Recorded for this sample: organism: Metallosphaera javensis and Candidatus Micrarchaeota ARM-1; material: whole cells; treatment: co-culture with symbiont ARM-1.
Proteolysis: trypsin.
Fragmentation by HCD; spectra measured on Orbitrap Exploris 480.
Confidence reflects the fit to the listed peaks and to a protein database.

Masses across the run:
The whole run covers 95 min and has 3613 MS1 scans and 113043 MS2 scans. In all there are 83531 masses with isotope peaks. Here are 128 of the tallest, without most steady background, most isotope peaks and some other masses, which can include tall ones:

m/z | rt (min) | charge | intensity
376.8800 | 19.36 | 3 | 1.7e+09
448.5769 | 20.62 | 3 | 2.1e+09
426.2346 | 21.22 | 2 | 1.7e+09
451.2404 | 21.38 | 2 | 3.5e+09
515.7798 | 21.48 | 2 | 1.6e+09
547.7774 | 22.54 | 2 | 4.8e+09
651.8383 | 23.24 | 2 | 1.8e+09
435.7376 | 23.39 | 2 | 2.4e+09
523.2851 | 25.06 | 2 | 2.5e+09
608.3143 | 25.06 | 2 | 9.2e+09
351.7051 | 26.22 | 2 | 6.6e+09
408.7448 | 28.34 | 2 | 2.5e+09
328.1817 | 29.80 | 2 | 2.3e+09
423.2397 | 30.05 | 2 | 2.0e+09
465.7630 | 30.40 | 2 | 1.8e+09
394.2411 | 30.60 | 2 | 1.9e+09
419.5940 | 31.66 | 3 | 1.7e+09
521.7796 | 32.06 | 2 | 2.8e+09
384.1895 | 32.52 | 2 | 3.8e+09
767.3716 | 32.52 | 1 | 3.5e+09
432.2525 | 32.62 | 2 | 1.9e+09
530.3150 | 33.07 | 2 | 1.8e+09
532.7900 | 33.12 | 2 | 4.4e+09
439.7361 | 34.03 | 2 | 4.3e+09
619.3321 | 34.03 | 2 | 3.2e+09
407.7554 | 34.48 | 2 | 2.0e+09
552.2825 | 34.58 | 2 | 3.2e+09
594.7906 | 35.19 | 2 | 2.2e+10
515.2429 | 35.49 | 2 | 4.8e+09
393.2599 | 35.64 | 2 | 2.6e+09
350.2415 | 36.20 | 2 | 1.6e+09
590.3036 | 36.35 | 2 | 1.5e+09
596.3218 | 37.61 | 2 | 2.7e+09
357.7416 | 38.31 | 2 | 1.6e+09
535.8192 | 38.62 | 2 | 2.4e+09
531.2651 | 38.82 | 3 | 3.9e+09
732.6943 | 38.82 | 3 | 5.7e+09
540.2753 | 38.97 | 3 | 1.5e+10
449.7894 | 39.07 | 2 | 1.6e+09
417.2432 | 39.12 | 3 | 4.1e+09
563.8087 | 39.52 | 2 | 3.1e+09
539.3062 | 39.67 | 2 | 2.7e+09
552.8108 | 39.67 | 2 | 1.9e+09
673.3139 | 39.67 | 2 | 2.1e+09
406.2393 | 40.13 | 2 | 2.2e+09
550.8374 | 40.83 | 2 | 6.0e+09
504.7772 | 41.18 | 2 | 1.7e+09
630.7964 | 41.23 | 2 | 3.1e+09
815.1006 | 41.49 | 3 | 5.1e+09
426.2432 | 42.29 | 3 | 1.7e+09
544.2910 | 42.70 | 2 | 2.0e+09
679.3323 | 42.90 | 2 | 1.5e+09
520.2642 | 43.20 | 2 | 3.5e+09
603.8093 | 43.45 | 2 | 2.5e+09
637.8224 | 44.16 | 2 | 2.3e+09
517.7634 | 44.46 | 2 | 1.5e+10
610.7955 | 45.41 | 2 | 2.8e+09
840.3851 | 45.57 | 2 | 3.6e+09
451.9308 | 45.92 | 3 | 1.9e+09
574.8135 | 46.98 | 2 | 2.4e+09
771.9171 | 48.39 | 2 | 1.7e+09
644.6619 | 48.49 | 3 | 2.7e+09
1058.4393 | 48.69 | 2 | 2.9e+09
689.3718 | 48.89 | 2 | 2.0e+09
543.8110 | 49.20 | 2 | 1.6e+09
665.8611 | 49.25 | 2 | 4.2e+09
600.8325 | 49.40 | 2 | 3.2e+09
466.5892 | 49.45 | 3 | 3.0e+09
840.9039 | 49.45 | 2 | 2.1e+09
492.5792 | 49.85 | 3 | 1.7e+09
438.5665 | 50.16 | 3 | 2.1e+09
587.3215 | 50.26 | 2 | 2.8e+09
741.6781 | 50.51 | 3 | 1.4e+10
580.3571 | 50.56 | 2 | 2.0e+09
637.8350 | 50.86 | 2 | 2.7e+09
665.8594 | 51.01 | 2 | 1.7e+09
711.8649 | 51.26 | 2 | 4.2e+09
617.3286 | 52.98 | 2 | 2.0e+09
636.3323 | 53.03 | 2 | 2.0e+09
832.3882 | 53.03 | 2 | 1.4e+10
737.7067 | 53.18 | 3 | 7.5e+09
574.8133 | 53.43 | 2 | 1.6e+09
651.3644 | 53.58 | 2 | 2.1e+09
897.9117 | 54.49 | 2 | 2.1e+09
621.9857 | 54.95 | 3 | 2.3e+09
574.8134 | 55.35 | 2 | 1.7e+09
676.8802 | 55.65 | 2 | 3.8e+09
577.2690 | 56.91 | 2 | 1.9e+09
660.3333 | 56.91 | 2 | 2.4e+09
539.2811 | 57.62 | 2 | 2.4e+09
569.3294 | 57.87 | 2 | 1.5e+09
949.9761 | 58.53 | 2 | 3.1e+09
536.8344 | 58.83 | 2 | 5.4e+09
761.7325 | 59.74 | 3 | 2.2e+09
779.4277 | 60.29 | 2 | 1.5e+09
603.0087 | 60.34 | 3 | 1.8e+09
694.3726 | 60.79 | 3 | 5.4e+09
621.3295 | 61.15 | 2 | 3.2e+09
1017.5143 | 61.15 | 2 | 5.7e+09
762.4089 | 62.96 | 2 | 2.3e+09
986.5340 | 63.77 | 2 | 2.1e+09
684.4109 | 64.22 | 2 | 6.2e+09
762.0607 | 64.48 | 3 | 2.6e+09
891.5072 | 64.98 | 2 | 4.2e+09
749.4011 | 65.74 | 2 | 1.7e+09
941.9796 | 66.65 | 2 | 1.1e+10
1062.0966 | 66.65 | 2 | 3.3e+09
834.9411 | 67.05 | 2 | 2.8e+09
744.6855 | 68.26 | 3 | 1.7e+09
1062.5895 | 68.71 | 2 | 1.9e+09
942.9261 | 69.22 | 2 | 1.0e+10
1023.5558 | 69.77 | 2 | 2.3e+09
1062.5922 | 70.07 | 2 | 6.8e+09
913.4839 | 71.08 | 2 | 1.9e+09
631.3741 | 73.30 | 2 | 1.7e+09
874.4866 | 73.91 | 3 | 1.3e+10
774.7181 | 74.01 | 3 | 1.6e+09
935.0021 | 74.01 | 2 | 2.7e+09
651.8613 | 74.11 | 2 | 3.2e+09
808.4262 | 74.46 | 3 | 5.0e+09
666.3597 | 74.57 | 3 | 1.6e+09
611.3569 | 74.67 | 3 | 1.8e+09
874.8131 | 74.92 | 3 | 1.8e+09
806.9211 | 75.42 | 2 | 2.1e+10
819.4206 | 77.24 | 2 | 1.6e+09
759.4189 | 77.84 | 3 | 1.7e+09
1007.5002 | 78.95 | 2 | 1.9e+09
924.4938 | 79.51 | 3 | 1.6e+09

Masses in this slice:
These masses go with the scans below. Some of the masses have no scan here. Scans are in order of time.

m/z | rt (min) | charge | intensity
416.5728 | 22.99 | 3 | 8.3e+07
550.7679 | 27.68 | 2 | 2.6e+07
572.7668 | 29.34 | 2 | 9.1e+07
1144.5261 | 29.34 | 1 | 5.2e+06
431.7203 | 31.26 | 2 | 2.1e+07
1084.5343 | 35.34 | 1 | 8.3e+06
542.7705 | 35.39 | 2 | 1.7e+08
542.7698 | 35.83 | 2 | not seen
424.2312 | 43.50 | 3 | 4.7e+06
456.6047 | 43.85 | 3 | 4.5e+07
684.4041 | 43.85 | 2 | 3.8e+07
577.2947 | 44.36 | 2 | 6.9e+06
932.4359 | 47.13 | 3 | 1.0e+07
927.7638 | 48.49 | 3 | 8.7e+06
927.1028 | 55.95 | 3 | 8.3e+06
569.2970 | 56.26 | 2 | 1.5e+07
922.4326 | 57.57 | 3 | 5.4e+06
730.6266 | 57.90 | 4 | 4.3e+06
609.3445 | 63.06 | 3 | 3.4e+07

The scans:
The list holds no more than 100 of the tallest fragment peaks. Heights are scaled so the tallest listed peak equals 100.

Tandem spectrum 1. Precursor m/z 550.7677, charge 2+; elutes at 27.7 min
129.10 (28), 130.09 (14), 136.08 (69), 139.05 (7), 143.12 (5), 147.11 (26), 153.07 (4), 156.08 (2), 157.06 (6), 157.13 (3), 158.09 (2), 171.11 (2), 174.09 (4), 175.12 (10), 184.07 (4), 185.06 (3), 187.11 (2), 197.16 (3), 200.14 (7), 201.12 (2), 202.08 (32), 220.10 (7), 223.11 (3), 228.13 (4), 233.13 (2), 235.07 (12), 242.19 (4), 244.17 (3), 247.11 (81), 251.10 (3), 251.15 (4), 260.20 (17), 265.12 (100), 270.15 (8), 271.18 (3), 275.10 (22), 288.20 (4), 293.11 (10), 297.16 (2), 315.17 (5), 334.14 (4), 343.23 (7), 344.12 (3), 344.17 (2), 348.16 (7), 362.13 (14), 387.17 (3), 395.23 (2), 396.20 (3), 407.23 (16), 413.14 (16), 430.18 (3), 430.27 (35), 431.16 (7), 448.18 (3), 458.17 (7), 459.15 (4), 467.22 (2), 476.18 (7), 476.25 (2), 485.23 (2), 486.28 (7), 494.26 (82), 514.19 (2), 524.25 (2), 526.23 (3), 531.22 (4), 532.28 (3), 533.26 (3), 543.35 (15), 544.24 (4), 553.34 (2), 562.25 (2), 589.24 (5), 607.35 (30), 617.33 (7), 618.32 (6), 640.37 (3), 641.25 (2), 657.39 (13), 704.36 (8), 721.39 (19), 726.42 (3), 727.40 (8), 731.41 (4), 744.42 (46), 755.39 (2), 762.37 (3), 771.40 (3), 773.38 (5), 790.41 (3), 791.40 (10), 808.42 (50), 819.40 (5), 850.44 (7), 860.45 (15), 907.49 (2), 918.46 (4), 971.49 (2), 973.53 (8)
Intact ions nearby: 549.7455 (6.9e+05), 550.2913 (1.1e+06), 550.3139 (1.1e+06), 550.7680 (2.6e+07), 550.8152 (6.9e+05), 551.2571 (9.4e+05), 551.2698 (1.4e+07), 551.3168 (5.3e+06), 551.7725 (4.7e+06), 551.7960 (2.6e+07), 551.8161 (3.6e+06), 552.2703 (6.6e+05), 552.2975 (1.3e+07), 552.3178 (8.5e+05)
Proposed peptide: EYSNISM[+15.9949]IK [0.99]
Ion assignments: 129.10 is y1-H2O, 130.09 is y1-NH3, 136.08 is immonium Y, 147.11 is y1, 174.09 is int(SN-CO), 184.07 is int(SN-H2O), 200.14 is int(NI-CO), 201.12 is int(IS), 202.08 is int(SN), 223.11 is int(YS-CO), 228.13 is int(NI), 235.07 is int(SM[+15.9949]), 242.19 is y2-H2O, 251.10 is int(YS), 260.20 is y2, 265.12 is a2, 275.10 is b2-H2O, 293.11 is b2, 297.16 is int(SNI-H2O), 315.17 is int(SNI), 343.23 is y3-CH4SO, 348.16 is int(ISM[+15.9949]), 362.13 is b3-H2O, 396.20 is y7-NH3²⁺, 407.23 is y3, 430.27 is y4-CH4SO, 476.18 is b4-H2O, 476.25 is y4-H2O, 494.26 is y4, 543.35 is y5-CH4SO, 607.35 is y5, 657.39 is y6-CH4SO, 704.36 is y6-NH3, 721.39 is y6, 744.42 is y7-CH4SO, 790.41 is y7-H2O, 791.40 is y7-NH3, 808.42 is y7, 907.49 is y8-CH4SO, 971.49 is y8

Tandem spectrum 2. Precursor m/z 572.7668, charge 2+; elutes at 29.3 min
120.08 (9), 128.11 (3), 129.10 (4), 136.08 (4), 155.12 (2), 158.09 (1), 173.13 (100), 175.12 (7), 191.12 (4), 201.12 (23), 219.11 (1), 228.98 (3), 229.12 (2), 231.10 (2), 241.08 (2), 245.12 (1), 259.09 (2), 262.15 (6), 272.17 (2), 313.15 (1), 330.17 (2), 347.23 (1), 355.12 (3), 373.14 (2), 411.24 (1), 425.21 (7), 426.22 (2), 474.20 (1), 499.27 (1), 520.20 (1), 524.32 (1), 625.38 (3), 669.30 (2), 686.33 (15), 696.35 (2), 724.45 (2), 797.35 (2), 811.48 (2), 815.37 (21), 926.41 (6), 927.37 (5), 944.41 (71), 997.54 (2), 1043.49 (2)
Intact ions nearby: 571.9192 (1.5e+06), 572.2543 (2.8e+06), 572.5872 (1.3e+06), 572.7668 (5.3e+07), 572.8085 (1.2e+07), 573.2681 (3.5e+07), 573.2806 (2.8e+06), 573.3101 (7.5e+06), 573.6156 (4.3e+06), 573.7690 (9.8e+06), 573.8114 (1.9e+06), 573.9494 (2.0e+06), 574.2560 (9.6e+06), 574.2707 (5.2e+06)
Proposed peptide: TVEENFYSR [0.99]
Ion assignments: 120.08 is immonium F, 136.08 is immonium Y, 158.09 is y1-NH3, 173.13 is a2, 175.12 is y1, 201.12 is b2, 229.12 is int(VE), 231.10 is int(EE-CO), 241.08 is int(EE-H2O), 245.12 is y2-NH3, 259.09 is int(EE), 262.15 is y2, 330.17 is b3, 355.12 is int(EEN-H2O), 373.14 is int(EEN), 425.21 is y3, 520.20 is int(EENF), 669.30 is y5-NH3, 686.33 is y5, 797.35 is y6-H2O, 815.37 is y6, 944.41 is y7

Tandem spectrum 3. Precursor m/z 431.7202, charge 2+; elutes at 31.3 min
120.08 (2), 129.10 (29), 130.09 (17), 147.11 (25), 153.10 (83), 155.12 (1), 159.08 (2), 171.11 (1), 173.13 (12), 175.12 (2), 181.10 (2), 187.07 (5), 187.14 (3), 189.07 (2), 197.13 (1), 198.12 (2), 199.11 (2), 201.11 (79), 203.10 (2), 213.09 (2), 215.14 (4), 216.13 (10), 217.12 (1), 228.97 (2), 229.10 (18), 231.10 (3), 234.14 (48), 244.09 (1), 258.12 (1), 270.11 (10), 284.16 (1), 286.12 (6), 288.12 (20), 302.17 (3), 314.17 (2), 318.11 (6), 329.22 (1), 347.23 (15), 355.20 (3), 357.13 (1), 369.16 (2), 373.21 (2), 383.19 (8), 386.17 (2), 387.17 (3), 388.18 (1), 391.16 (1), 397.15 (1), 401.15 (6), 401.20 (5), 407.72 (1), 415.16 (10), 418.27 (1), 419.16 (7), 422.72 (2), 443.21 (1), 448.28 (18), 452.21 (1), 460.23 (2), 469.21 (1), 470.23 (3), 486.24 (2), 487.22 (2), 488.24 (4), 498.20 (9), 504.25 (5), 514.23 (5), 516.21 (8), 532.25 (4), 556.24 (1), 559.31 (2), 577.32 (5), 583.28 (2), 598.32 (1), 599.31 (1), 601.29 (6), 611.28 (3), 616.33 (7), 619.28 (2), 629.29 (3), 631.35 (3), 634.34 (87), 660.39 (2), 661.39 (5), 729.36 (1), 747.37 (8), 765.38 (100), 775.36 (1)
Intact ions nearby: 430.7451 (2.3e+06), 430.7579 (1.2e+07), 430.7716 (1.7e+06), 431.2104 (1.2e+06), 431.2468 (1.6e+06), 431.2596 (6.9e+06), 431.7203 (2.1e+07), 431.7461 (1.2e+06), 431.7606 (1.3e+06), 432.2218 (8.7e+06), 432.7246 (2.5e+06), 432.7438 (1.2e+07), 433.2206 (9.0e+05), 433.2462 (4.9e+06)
Proposed peptide: PMGETLSK [0.99]
Ion assignments: 129.10 is y1-H2O, 130.09 is y1-NH3, 147.11 is y1, 159.08 is int(GE-CO), 187.07 is int(GE), 187.14 is int(TL-CO), 189.07 is int(MG), 197.13 is int(TL-H2O), 201.11 is a2, 203.10 is int(ET-CO), 213.09 is int(ET-H2O), 215.14 is int(TL), 216.13 is y2-H2O, 217.12 is y2-NH3, 229.10 is b2, 231.10 is int(ET), 234.14 is y2, 270.11 is int(GET-H2O), 284.16 is int(TLS-H2O), 286.12 is b3, 288.12 is int(GET), 302.17 is int(TLS), 318.11 is int(MGE), 329.22 is y3-H2O, 347.23 is y3, 383.19 is y7²⁺, 387.17 is a4, 397.15 is b4-H2O, 401.20 is int(GETL), 415.16 is b4, 419.16 is int(MGET), 422.72 is p-H2O²⁺, 448.28 is y4, 498.20 is b5-H2O, 516.21 is b5, 559.31 is y5-H2O, 577.32 is y5, 611.28 is b6-H2O, 616.33 is y6-H2O, 629.29 is b6, 634.34 is y6, 747.37 is y7-H2O, 765.38 is y7

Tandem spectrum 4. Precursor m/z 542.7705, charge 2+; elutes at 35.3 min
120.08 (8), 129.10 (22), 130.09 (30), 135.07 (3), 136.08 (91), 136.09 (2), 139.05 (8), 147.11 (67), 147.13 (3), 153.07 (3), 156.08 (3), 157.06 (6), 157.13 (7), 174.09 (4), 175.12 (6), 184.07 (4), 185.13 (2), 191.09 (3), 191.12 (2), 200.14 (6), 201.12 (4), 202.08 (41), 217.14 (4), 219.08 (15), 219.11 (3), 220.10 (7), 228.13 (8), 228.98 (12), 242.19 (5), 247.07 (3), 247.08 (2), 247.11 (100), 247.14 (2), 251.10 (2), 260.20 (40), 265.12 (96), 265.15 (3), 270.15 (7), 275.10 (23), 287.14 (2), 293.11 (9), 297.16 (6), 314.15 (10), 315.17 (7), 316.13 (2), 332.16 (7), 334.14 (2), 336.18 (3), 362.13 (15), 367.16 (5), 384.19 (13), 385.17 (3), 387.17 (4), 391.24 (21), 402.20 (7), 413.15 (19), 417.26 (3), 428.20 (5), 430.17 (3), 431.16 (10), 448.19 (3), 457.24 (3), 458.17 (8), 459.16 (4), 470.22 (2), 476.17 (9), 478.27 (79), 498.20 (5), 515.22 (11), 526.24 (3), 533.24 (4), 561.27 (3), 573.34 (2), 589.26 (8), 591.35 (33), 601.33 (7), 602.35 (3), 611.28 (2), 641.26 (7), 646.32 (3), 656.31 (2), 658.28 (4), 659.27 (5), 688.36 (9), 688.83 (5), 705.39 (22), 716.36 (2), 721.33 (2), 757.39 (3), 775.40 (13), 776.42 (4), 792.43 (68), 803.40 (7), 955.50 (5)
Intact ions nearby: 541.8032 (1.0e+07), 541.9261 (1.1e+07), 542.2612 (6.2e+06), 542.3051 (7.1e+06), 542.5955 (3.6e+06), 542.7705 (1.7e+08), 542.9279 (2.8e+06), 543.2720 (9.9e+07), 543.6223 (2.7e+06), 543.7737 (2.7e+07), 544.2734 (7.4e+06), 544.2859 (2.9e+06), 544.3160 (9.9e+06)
Against scan 1, the neutral mass is about 15.99 Da lighter. The peaks in common include that scan's b2, y1 and y2. Moved by the same mass: that scan's y3 to 391.24, y4 to 478.27, y5 to 591.35, y6 to 705.39, y7 to 792.43.
Proposed peptide: EYSNISMIK [0.99]
Ion assignments: 129.10 is y1-H2O, 130.09 is y1-NH3, 136.08 is immonium Y, 147.11 is y1, 174.09 is int(SN-CO), 184.07 is int(SN-H2O), 191.09 is int(SM-CO), 200.14 is int(NI-CO), 201.12 is int(IS), 202.08 is int(SN), 219.08 is int(SM), 228.13 is int(NI), 242.19 is y2-H2O, 251.10 is int(YS), 260.20 is y2, 265.12 is a2, 275.10 is b2-H2O, 293.11 is b2, 297.16 is int(SNI-H2O), 314.15 is int(ISM-H2O), 315.17 is int(SNI), 332.16 is int(ISM), 362.13 is b3-H2O, 391.24 is y3, 402.20 is int(SNIS), 476.17 is b4-H2O, 478.27 is y4, 573.34 is y5-H2O, 589.26 is b5-H2O, 591.35 is y5, 705.39 is y6, 775.40 is y7-NH3, 792.43 is y7, 955.50 is y8

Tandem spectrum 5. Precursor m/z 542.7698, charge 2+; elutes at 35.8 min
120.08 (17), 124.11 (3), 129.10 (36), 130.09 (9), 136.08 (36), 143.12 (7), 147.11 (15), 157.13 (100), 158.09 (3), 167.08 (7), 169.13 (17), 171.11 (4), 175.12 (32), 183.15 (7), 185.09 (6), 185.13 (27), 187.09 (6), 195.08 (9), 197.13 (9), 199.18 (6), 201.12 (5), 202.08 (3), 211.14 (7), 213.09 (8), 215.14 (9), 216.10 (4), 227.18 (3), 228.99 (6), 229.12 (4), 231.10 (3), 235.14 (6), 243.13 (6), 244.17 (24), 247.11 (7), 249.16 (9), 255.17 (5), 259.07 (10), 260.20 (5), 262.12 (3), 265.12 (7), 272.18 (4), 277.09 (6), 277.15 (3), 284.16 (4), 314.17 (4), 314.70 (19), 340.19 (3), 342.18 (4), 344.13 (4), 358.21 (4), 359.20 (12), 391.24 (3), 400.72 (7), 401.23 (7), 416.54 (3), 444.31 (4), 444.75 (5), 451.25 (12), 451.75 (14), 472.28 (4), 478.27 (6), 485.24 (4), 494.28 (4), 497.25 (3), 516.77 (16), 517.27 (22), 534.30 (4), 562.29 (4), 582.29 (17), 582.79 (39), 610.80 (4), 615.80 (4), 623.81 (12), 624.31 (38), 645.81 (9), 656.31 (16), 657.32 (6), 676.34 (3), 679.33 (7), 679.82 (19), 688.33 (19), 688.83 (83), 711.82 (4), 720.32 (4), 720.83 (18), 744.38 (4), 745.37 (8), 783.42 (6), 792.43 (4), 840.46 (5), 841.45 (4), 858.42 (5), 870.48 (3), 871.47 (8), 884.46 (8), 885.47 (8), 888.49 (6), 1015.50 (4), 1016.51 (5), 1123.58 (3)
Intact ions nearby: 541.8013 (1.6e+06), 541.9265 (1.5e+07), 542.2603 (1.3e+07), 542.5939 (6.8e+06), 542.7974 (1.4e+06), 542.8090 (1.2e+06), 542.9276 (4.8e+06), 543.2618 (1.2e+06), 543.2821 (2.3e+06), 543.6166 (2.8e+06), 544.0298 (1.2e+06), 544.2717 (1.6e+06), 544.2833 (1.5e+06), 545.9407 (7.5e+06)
The same precursor as scan 4 and at about the same time. Recurring here: scan 4's y1, y2, y3, y4 and y7.
Proposed peptide: EYSNISMIK [0.90]
Ion assignments: 129.10 is y1-H2O, 130.09 is y1-NH3, 136.08 is immonium Y, 147.11 is y1, 260.20 is y2, 265.12 is a2, 391.24 is y3, 478.27 is y4, 792.43 is y7

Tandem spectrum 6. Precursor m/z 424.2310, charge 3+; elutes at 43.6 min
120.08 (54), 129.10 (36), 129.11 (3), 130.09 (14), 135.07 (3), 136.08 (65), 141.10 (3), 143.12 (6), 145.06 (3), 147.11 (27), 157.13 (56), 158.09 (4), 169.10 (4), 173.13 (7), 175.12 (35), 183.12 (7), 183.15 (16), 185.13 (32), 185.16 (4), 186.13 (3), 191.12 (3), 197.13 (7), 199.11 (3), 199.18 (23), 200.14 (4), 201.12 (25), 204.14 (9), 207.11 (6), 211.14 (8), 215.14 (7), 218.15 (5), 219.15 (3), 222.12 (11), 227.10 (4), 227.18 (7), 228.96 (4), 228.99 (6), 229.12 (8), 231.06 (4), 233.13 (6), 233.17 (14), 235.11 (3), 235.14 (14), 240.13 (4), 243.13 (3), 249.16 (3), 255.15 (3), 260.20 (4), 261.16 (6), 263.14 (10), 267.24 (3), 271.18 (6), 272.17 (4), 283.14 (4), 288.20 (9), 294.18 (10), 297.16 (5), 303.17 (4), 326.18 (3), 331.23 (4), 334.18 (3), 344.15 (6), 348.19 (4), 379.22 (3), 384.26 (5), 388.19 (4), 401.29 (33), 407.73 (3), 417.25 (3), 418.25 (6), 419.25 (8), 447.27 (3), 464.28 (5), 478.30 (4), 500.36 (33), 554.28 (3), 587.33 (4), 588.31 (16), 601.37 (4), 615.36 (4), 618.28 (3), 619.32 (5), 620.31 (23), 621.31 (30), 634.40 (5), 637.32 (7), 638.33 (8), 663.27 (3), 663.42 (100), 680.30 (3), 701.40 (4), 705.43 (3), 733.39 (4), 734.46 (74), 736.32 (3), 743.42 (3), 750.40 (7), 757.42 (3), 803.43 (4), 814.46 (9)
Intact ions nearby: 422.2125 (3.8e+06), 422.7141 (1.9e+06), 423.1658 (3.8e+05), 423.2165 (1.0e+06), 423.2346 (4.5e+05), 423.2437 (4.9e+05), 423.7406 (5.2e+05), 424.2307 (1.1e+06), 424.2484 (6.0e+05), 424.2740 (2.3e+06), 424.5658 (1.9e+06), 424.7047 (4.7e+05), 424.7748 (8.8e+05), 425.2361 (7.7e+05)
Proposed peptide: IDDIAQHFLAK [0.99]
Ion assignments: 120.08 is immonium F, 129.10 is y1-H2O, 130.09 is y1-NH3, 147.11 is y1, 200.14 is y2-H2O, 201.12 is a2, 218.15 is y2, 229.12 is b2, 331.23 is y3, 344.15 is b3, 348.19 is y9³⁺, 407.73 is y7²⁺, 478.30 is y4, 554.28 is b10-NH3²⁺, 615.36 is y5, 743.42 is y6, 814.46 is y7

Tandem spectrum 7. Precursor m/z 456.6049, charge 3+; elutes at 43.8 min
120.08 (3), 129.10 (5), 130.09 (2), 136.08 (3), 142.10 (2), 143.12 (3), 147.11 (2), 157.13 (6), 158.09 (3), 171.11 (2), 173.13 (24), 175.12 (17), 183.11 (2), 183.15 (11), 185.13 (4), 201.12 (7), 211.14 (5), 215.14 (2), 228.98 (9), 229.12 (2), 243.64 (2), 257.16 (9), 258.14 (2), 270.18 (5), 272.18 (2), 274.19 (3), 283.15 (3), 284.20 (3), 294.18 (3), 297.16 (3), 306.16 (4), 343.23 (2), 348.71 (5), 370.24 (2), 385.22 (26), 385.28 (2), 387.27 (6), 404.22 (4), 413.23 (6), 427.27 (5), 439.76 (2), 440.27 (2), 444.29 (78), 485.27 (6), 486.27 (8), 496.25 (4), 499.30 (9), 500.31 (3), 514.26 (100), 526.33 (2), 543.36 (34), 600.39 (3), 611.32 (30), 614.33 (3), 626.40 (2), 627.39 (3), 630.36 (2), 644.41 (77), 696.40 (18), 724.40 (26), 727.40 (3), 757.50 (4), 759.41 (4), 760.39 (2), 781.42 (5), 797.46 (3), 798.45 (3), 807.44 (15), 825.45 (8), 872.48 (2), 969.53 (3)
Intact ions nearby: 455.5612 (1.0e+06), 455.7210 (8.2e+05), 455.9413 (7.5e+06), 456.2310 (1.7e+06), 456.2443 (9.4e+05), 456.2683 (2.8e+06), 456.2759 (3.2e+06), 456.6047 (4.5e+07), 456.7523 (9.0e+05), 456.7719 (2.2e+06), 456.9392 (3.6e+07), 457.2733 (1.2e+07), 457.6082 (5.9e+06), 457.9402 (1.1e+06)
Proposed peptide: RLDQ[+0.9840]PITVGLVR [0.99]
Ion assignments: 143.12 is int(GL-CO), 158.09 is y1-NH3, 171.11 is int(GL), 173.13 is int(TV-CO), 175.12 is y1, 183.11 is int(TV-H2O), 183.15 is int(PI-CO), 201.12 is int(TV), 211.14 is int(PI), 215.14 is int(IT), 229.12 is int(LD), 257.16 is y2-NH3, 272.18 is y5²⁺, 274.19 is y2, 297.16 is b5-H2O²⁺, 306.16 is b5²⁺, 370.24 is y3-NH3, 385.22 is b3, 387.27 is y3, 404.22 is b7-H2O²⁺, 413.23 is b7²⁺, 427.27 is y4-NH3, 444.29 is y4, 486.27 is a4, 496.25 is b4-H2O, 514.26 is b4, 526.33 is y5-NH3, 543.36 is y5, 611.32 is b5, 626.40 is y6-H2O, 627.39 is y6-NH3, 644.41 is y6, 696.40 is a6, 724.40 is b6, 757.50 is y7, 797.46 is a7, 807.44 is b7-H2O, 825.45 is b7

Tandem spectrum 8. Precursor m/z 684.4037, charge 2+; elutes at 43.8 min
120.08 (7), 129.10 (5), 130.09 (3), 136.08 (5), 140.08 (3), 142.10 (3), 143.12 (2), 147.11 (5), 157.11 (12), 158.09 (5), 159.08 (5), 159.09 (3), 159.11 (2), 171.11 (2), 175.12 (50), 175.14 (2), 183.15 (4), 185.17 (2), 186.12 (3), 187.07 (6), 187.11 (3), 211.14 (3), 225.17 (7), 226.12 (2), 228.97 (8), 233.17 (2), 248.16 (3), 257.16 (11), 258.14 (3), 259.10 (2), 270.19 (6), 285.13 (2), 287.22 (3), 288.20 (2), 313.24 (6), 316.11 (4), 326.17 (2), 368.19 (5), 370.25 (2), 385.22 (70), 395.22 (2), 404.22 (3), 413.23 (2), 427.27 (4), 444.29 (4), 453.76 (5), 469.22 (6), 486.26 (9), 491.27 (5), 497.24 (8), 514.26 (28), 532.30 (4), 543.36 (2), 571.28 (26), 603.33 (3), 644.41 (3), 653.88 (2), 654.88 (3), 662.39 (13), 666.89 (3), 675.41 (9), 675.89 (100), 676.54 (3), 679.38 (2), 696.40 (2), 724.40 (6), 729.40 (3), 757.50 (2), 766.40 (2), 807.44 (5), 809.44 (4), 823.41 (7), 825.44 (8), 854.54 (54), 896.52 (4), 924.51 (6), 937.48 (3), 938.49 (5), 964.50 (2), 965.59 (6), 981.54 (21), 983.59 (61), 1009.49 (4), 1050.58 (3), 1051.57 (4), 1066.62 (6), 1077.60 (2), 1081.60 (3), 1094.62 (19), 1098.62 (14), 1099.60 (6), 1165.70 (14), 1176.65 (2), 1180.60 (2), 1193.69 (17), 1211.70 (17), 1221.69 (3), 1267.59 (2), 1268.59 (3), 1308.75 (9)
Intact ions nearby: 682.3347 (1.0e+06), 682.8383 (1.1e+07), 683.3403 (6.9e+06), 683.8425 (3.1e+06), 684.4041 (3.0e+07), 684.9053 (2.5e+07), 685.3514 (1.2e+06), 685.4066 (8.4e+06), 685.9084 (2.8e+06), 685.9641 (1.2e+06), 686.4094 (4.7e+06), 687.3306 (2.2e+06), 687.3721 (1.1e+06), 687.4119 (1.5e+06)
Same neutral mass as scan 7, at another charge and at about the same time. The peaks in common include that scan's b6, b7, b7²⁺, y1, y4, y5, y6 and y7.
Proposed peptide: RLDQ[+0.9840]PITVGLVR [0.99]
Ion assignments: 143.12 is int(GL-CO), 157.11 is y1-H2O, 158.09 is y1-NH3, 171.11 is int(GL), 175.12 is y1, 183.15 is int(PI-CO), 211.14 is int(PI), 257.16 is y2-NH3, 258.14 is int(TVG), 270.19 is b2, 368.19 is b3-NH3, 370.25 is y3-NH3, 385.22 is b3, 404.22 is b7-H2O²⁺, 413.23 is b7²⁺, 427.27 is y4-NH3, 444.29 is y4, 453.76 is b8-H2O²⁺, 486.26 is a4, 491.27 is b9²⁺, 497.24 is b4-NH3, 514.26 is b4, 543.36 is y5, 644.41 is y6, 675.89 is p-NH3²⁺, 696.40 is a6, 724.40 is b6, 757.50 is y7, 807.44 is b7-H2O, 825.44 is b7, 854.54 is y8, 896.52 is a8, 924.51 is b8, 964.50 is b9-NH3, 965.59 is y9-H2O, 981.54 is b9, 983.59 is y9, 1066.62 is a10, 1077.60 is b10-NH3, 1081.60 is y10-NH3, 1094.62 is b10, 1098.62 is y10, 1165.70 is a11, 1193.69 is b11, 1211.70 is y11

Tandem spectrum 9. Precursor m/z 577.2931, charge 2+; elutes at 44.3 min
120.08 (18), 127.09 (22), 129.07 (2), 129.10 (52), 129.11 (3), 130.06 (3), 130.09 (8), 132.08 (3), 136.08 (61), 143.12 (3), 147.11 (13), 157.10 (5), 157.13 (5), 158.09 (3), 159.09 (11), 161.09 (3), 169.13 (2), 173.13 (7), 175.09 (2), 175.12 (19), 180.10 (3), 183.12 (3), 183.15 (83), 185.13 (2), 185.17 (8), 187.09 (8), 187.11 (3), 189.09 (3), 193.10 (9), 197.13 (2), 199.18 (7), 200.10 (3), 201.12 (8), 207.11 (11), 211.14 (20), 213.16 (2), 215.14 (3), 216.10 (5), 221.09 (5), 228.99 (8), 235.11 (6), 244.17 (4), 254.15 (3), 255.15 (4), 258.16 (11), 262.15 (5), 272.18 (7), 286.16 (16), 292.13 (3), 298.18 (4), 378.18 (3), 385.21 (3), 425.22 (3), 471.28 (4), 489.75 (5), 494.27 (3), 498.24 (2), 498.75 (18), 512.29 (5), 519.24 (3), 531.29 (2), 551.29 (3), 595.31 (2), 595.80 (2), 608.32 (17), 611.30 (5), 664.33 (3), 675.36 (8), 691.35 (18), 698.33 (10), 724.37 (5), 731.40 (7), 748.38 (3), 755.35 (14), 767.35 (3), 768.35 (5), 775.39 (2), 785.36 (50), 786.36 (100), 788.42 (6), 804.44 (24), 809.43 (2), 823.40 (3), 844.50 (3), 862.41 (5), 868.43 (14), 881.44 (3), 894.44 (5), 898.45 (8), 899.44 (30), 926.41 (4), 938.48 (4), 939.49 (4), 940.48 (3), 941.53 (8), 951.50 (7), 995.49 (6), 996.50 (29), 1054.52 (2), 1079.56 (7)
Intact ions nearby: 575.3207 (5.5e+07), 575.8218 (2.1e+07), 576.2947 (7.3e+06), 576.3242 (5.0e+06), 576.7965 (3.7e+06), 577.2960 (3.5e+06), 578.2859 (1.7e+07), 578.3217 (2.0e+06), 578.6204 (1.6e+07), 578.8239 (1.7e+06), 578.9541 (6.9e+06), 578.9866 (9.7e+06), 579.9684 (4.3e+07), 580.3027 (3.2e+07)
Proposed peptide: VWIM[+15.9949]GGAFTR [0.90]
Ion assignments: 120.08 is immonium F, 129.11 is immonium R, 158.09 is y1-NH3, 159.09 is immonium W, 175.12 is y1, 258.16 is a2, 286.16 is b2, 378.18 is y7²⁺, 494.27 is y4, 519.24 is y9-NH3²⁺, 551.29 is y5, 608.32 is y6, 691.35 is y7-CH4SO, 755.35 is y7, 804.44 is y8-CH4SO, 868.43 is y8, 1054.52 is y9

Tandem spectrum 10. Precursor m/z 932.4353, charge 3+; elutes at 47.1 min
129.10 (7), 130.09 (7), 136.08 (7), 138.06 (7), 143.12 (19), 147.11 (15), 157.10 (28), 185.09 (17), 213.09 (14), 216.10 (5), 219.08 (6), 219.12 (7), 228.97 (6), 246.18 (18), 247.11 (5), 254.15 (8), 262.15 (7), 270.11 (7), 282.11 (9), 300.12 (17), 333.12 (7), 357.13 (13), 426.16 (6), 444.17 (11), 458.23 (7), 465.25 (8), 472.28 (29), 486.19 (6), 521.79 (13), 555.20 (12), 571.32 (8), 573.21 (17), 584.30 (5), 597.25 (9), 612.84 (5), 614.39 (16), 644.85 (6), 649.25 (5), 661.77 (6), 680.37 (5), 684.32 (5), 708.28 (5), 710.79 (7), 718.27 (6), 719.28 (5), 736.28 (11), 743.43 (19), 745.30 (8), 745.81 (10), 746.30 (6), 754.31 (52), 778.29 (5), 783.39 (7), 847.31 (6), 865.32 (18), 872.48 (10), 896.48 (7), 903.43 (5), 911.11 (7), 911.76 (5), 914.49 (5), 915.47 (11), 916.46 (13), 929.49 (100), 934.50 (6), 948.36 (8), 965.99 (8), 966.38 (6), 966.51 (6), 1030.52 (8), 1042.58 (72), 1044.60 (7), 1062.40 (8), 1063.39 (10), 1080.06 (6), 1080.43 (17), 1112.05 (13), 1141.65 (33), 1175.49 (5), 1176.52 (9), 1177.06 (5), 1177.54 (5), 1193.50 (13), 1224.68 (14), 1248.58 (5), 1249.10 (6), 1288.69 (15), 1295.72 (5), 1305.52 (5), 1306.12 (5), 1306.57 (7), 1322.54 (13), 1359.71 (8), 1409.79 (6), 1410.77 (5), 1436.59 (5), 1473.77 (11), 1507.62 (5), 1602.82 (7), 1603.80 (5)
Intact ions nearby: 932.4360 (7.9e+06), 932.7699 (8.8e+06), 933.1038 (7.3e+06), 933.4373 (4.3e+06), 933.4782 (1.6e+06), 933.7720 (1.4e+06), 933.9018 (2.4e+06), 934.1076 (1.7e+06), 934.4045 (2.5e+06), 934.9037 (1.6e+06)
Proposed peptide: SPDGSEYETNLENAM[+15.9949]VIGEEK[+14.0157]PEVK [0.75] or PSDGSEYETNLENAM[+15.9949]VIGEEK[+14.0157]PEVK [0.10]
Two adjacent residues could be the other way round.
Ion assignments for the leading candidate: 129.10 is y1-H2O, 130.09 is y1-NH3, 136.08 is immonium Y, 147.11 is y1, 157.10 is a2, 185.09 is b2, 213.09 is int(PD), 216.10 is int(TN), 219.08 is int(AM[+15.9949]), 219.12 is int(M[+15.9949]V-CO), 246.18 is y2, 247.11 is int(M[+15.9949]V), 270.11 is int(PDG), 282.11 is b3-H2O, 300.12 is b3, 333.12 is int(NAM[+15.9949]), 357.13 is b4, 426.16 is b5-H2O, 444.17 is b5, 458.23 is int(ETNL), 465.25 is y8²⁺, 472.28 is y4, 486.19 is int(PDGSE), 521.79 is y9²⁺, 555.20 is b6-H2O, 571.32 is y10²⁺, 573.21 is b6, 612.84 is y11-CH4SO²⁺, 614.39 is y5, 644.85 is y11²⁺, 649.25 is int(PDGSEY), 680.37 is y12²⁺, 708.28 is a7, 718.27 is b7-H2O, 736.28 is b7, 743.43 is y6, 847.31 is b8-H2O, 865.32 is b8, 872.48 is y7, 911.11 is p-CH4SO³⁺, 915.47 is y16²⁺, 929.49 is y8, 948.36 is b9-H2O, 965.99 is y17²⁺, 966.38 is b9, 1030.52 is y18²⁺, 1042.58 is y9, 1062.40 is b10-H2O, 1063.39 is b10-NH3, 1112.05 is y19²⁺, 1141.65 is y10, 1175.49 is b11-H2O, 1193.50 is b11, 1224.68 is y11-CH4SO, 1248.58 is y22²⁺, 1288.69 is y11, 1295.72 is y12-CH4SO, 1305.52 is b12-NH3, 1306.12 is y23²⁺, 1322.54 is b12, 1359.71 is y12, 1436.59 is b13, 1473.77 is y13, 1507.62 is b14, 1602.82 is y14

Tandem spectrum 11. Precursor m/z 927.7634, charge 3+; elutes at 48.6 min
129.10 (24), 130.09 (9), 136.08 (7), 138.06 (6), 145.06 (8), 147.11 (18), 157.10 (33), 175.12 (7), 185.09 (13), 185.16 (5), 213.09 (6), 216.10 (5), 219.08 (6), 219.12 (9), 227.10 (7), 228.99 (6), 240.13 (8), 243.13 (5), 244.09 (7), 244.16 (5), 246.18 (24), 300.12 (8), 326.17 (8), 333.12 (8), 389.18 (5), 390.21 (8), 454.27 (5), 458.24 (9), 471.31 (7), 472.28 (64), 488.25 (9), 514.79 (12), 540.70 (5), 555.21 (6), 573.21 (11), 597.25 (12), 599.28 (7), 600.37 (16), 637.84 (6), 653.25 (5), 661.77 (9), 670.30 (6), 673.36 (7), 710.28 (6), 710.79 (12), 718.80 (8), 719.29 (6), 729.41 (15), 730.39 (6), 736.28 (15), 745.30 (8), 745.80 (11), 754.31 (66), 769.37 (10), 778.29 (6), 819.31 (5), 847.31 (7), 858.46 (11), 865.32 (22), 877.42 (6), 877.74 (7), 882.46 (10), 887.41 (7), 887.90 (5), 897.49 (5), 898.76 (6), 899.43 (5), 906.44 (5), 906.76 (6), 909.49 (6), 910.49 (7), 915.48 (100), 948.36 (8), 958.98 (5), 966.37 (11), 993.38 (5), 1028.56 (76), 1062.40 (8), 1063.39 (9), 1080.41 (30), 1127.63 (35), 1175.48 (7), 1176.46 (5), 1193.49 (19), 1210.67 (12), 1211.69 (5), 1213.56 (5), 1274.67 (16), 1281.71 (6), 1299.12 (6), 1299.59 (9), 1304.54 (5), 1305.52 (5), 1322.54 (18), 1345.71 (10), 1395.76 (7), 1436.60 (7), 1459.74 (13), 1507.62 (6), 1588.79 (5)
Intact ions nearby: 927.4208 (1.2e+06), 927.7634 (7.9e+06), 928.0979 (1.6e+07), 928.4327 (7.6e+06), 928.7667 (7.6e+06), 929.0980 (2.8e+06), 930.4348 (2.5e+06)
Proposed peptide: SPDGSEYETNLENAM[+15.9949]VIGEEKPEVK [0.50] or PSDGSEYETNLENAM[+15.9949]VIGEEKPEVK [0.45]
Two adjacent residues could be the other way round.
Ion assignments for the leading candidate: 129.10 is y1-H2O, 130.09 is y1-NH3, 136.08 is immonium Y, 145.06 is int(GS), 147.11 is y1, 157.10 is a2, 185.09 is b2, 213.09 is int(PD), 216.10 is int(TN), 219.08 is int(AM[+15.9949]), 227.10 is int(PE), 243.13 is int(LE), 244.09 is int(EN), 246.18 is y2, 300.12 is b3, 326.17 is int(PEV), 333.12 is int(NAM[+15.9949]), 454.27 is y4-H2O, 458.24 is y8²⁺, 472.28 is y4, 514.79 is y9²⁺, 555.21 is b6-H2O, 573.21 is b6, 600.37 is y5, 637.84 is y11²⁺, 673.36 is y12²⁺, 729.41 is y6, 736.28 is b7, 847.31 is b8-H2O, 858.46 is y7, 865.32 is b8, 898.76 is y24³⁺, 915.48 is y8, 948.36 is b9-H2O, 958.98 is y17²⁺, 966.37 is b9, 1028.56 is y9, 1062.40 is b10-H2O, 1063.39 is b10-NH3, 1080.41 is b10, 1127.63 is y10, 1175.48 is b11-H2O, 1176.46 is b11-NH3, 1193.49 is b11, 1210.67 is y11-CH4SO, 1274.67 is y11, 1281.71 is y12-CH4SO, 1304.54 is b12-H2O, 1305.52 is b12-NH3, 1322.54 is b12, 1345.71 is y12, 1459.74 is y13, 1507.62 is b14, 1588.79 is y14

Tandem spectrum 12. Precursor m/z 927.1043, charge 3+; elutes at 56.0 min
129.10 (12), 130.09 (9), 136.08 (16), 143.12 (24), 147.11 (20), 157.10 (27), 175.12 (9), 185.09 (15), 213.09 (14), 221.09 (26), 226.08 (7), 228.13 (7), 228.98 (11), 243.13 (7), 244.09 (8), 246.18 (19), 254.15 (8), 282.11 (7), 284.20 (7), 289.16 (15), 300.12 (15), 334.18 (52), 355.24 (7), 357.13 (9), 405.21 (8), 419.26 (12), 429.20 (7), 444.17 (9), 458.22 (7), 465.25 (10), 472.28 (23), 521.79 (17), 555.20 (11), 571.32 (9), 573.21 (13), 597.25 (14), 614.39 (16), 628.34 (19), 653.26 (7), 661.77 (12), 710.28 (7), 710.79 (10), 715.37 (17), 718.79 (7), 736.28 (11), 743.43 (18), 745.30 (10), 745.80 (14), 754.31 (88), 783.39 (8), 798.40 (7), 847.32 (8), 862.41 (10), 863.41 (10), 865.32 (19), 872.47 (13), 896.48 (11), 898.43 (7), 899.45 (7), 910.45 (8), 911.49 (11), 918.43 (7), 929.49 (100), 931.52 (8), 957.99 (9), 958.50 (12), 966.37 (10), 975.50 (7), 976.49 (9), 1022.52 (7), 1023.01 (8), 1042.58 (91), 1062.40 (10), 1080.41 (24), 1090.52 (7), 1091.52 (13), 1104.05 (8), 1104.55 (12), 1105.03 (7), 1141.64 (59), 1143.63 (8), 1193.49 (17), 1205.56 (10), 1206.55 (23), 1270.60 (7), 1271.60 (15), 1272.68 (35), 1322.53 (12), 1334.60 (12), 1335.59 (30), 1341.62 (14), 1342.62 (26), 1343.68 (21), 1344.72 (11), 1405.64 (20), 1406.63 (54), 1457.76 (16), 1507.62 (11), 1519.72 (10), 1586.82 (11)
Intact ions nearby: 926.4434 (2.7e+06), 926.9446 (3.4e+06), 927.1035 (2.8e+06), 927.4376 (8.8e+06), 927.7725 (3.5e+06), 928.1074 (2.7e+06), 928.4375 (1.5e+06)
Proposed peptide: SPDGSEYETNLENAMVIGEEK[+14.0157]PEVK [0.45] or PSDGSEYETNLENAMVIGEEK[+14.0157]PEVK [0.45]
Two adjacent residues could be the other way round.
Ion assignments for the leading candidate: 129.10 is y1-H2O, 130.09 is y1-NH3, 136.08 is immonium Y, 147.11 is y1, 157.10 is a2, 185.09 is b2, 213.09 is int(PD), 226.08 is int(EN-H2O), 228.13 is int(NL), 243.13 is int(LE), 244.09 is int(EN), 246.18 is y2, 282.11 is b3-H2O, 300.12 is b3, 429.20 is int(IGEE), 444.17 is b5, 458.22 is int(ETNL), 465.25 is y8²⁺, 472.28 is y4, 521.79 is y9²⁺, 555.20 is b6-H2O, 571.32 is y10²⁺, 573.21 is b6, 614.39 is y5, 736.28 is b7, 743.43 is y6, 865.32 is b8, 872.47 is y7, 911.49 is y8-H2O, 929.49 is y8, 957.99 is y17²⁺, 958.50 is y17²⁺ iso1, 966.37 is b9, 1022.52 is y18²⁺, 1042.58 is y9, 1062.40 is b10-H2O, 1080.41 is b10, 1104.05 is y19²⁺, 1104.55 is y19²⁺ iso1, 1141.64 is y10, 1193.49 is b11, 1272.68 is y11, 1322.53 is b12, 1457.76 is y13, 1507.62 is b14, 1586.82 is y14

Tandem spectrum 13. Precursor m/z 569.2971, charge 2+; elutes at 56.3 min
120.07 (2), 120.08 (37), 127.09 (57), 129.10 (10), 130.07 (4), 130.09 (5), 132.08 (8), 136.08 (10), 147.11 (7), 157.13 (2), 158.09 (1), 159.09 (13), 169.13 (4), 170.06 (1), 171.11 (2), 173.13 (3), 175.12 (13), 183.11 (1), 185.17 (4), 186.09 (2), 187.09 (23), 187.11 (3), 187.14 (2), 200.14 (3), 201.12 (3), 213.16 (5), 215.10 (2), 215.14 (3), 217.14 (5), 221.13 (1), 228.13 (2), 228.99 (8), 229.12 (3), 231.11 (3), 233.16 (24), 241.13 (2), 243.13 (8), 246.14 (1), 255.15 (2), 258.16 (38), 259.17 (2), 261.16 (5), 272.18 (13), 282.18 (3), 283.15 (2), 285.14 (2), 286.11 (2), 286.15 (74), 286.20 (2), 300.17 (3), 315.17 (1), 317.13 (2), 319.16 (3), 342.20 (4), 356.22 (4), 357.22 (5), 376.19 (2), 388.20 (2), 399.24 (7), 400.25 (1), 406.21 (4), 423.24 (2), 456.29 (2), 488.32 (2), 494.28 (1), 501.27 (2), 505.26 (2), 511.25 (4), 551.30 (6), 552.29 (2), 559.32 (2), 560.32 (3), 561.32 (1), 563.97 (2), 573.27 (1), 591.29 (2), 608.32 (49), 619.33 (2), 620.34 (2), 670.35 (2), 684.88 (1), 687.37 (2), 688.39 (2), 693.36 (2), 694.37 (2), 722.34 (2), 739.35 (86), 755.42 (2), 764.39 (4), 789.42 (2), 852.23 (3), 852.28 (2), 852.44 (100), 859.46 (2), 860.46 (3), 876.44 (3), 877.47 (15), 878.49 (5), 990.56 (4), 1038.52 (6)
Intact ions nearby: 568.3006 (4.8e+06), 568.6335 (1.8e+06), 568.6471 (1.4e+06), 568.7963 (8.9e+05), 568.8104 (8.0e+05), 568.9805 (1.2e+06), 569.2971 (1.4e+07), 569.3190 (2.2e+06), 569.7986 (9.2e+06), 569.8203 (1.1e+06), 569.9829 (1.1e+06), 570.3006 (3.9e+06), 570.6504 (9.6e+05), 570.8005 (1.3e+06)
Relative to scan 9, the neutral mass is about 15.99 Da lighter. Recurring here: scan 9's b2, y1, y4, y5 and y6. Shifted by that mass: that scan's y7 to 739.35, y8 to 852.44, y9 to 1038.52.
Proposed peptide: VWIMGGAFTR [0.99]
Ion assignments: 120.08 is immonium F, 158.09 is y1-NH3, 159.09 is immonium W, 175.12 is y1, 186.09 is int(GGA), 258.16 is a2, 272.18 is int(WI-CO), 286.15 is b2, 300.17 is int(WI), 317.13 is int(MGGA), 399.24 is b3, 406.21 is y3-NH3, 423.24 is y3, 494.28 is y4, 511.25 is y9-NH3²⁺, 551.30 is y5, 591.29 is y6-NH3, 608.32 is y6, 739.35 is y7, 852.44 is y8, 1038.52 is y9

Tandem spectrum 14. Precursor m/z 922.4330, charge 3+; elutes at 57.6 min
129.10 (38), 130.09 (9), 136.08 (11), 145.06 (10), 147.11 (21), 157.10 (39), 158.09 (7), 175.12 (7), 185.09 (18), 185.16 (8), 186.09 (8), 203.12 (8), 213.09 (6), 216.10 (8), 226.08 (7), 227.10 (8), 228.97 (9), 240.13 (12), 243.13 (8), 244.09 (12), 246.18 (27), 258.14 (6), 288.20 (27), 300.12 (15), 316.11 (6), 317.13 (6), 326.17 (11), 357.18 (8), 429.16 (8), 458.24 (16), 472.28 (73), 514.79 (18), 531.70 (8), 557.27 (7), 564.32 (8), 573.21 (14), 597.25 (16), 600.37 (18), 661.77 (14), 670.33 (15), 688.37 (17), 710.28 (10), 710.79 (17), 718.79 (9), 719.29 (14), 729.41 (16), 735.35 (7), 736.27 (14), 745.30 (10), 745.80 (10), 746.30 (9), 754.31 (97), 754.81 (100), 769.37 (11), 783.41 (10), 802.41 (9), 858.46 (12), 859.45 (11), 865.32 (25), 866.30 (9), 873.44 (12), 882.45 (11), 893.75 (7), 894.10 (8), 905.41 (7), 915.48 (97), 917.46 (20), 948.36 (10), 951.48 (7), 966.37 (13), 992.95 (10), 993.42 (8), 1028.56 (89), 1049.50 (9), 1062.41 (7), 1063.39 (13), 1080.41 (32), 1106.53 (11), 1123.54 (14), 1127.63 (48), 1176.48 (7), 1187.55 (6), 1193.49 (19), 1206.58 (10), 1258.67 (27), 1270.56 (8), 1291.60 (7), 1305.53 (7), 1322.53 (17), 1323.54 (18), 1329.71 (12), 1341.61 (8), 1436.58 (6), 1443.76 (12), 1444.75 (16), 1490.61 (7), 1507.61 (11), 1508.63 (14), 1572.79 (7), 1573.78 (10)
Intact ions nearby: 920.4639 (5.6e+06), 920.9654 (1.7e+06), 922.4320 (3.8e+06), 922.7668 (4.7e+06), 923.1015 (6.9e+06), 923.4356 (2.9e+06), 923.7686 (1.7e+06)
Proposed peptide: PSDGSEYETNLENAMVIGEEKPEVK [0.45] or SPDGSEYETNLENAMVIGEEKPEVK [0.30]
Two adjacent residues could be the other way round.
Ion assignments for the leading candidate: 129.10 is y1-H2O, 130.09 is y1-NH3, 136.08 is immonium Y, 145.06 is int(GS), 147.11 is y1, 157.10 is a2, 158.09 is int(NA-CO), 185.09 is b2, 186.09 is int(NA), 216.10 is int(TN), 226.08 is int(EN-H2O), 227.10 is int(PE), 240.13 is int(EK-H2O), 243.13 is int(LE), 244.09 is int(EN), 246.18 is y2, 258.14 is int(EK), 300.12 is b3, 316.11 is int(GEE), 317.13 is int(NAM), 326.17 is int(PEV), 357.18 is int(NLE), 458.24 is y8²⁺, 472.28 is y4, 514.79 is y9²⁺, 564.32 is y10²⁺, 573.21 is b6, 600.37 is y5, 729.41 is y6, 736.27 is b7, 858.46 is y7, 865.32 is b8, 915.48 is y8, 948.36 is b9-H2O, 966.37 is b9, 1028.56 is y9, 1062.41 is b10-H2O, 1063.39 is b10-NH3, 1080.41 is b10, 1127.63 is y10, 1176.48 is b11-NH3, 1193.49 is b11, 1258.67 is y11, 1305.53 is b12-NH3, 1322.53 is b12, 1323.54 is b12 iso1, 1329.71 is y12, 1436.58 is b13, 1443.76 is y13, 1490.61 is b14-NH3, 1507.61 is b14, 1572.79 is y14, 1573.78 is y14 iso1

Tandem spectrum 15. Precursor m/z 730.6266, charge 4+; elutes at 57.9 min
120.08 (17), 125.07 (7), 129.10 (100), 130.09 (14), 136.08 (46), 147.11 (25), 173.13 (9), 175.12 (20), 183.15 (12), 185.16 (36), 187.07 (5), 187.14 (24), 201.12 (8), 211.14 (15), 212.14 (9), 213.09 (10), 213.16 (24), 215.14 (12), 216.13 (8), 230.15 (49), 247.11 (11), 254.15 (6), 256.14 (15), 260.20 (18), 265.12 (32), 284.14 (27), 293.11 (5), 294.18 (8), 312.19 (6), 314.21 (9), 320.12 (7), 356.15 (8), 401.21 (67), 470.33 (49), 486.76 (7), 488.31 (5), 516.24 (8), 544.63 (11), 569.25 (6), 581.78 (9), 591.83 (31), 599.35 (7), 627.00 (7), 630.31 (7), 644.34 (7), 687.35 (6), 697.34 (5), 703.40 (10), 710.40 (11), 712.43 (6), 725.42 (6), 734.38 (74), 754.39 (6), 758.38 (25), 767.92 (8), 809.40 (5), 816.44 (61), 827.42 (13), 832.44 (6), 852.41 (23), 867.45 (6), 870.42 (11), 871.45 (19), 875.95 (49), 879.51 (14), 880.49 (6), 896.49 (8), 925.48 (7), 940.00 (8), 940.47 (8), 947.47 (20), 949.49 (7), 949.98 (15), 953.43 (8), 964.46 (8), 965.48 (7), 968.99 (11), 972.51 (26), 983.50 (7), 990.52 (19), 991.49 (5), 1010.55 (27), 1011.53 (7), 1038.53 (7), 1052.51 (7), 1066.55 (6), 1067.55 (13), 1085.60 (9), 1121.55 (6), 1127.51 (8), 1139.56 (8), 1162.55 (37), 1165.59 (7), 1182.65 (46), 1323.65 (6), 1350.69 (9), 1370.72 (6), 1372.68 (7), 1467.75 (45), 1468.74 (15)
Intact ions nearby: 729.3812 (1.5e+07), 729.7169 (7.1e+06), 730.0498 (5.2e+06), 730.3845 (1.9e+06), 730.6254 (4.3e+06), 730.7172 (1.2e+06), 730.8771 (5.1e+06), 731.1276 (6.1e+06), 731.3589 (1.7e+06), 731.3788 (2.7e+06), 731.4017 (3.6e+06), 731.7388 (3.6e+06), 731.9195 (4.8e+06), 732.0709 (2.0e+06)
Proposed peptide: EGISKPEEISSMPDVYRYPVGDPLIK [0.90]
Ion assignments: 129.10 is y1-H2O, 130.09 is y1-NH3, 136.08 is immonium Y, 147.11 is y1, 187.07 is b2, 187.14 is y3²⁺, 254.15 is int(PVG), 260.20 is y2, 356.15 is int(PEE), 470.33 is y4, 544.63 is y14³⁺, 710.40 is y12²⁺, 767.92 is y13²⁺, 816.44 is y14²⁺, 852.41 is b8-H2O, 870.42 is b8, 925.48 is y16²⁺, 968.99 is y17²⁺, 983.50 is b9, 1139.56 is b20²⁺

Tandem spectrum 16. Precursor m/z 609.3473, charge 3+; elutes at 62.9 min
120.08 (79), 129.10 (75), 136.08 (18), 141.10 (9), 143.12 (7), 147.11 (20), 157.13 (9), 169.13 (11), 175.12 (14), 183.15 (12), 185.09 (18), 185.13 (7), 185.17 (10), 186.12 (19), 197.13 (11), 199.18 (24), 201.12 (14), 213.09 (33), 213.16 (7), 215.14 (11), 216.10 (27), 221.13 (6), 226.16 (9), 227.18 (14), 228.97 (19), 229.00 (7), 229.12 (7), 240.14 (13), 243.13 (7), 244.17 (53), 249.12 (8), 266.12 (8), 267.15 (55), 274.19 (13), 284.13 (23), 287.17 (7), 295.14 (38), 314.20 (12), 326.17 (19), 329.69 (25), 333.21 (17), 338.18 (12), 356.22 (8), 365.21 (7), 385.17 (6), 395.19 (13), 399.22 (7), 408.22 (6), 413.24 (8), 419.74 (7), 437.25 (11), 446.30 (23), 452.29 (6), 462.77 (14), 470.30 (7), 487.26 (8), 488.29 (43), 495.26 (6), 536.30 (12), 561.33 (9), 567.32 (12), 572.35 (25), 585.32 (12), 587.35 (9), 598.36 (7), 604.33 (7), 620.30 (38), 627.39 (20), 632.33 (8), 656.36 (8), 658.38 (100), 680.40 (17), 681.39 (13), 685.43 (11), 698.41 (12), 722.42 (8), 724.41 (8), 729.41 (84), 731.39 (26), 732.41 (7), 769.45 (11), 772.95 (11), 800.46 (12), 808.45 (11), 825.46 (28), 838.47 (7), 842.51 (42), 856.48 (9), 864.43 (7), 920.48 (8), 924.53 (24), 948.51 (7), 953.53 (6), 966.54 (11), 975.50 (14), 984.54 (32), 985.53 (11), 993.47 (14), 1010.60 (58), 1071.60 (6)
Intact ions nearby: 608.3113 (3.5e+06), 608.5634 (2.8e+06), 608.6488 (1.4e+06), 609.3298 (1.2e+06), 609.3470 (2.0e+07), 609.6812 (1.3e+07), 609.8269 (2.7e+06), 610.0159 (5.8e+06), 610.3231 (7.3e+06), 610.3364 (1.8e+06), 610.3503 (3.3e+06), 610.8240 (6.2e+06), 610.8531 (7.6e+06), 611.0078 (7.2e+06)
Proposed peptide: EKVLDLASQIAPDLSVK [0.99]
Ion assignments: 129.10 is y1-H2O, 147.11 is y1, 215.14 is y4-NH3²⁺, 240.14 is b2-H2O, 284.13 is int(APD), 326.17 is int(PDL), 329.69 is y6²⁺, 333.21 is y3, 365.21 is y7²⁺, 413.24 is y8-NH3²⁺, 419.74 is b8-H2O²⁺, 446.30 is y4, 452.29 is b4-H2O, 470.30 is b4, 561.33 is y5, 567.32 is b5-H2O, 585.32 is b5, 658.38 is y6, 680.40 is b6-H2O, 681.39 is b6-NH3, 698.41 is b6, 729.41 is y7, 769.45 is b7, 825.46 is y8-NH3, 838.47 is b8-H2O, 842.51 is y8, 856.48 is b8, 953.53 is y9-NH3, 966.54 is b9-H2O, 984.54 is b9

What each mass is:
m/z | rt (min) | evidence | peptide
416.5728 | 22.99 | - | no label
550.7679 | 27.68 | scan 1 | EYSNISM[+15.9949]IK
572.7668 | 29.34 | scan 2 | TVEENFYSR
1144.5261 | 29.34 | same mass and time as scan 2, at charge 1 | TVEENFYSR
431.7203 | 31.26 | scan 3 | PMGETLSK
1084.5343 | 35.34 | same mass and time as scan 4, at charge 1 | EYSNISMIK
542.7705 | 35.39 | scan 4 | EYSNISMIK
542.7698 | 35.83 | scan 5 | EYSNISMIK
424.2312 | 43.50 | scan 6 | IDDIAQHFLAK
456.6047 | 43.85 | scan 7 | RLDQ[+0.9840]PITVGLVR
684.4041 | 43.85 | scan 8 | RLDQ[+0.9840]PITVGLVR
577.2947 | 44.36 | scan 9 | VWIM[+15.9949]GGAFTR
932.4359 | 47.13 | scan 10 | SPDGSEYETNLENAM[+15.9949]VIGEEK[+14.0157]PEVK (uncertain)
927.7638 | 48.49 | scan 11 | SPDGSEYETNLENAM[+15.9949]VIGEEKPEVK (uncertain)
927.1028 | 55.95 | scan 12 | SPDGSEYETNLENAMVIGEEK[+14.0157]PEVK (only a guess)
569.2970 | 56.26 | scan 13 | VWIMGGAFTR
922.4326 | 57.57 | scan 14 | PSDGSEYETNLENAMVIGEEKPEVK (only a guess)
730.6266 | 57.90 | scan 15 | EGISKPEEISSMPDVYRYPVGDPLIK
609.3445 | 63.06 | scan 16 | EKVLDLASQIAPDLSVK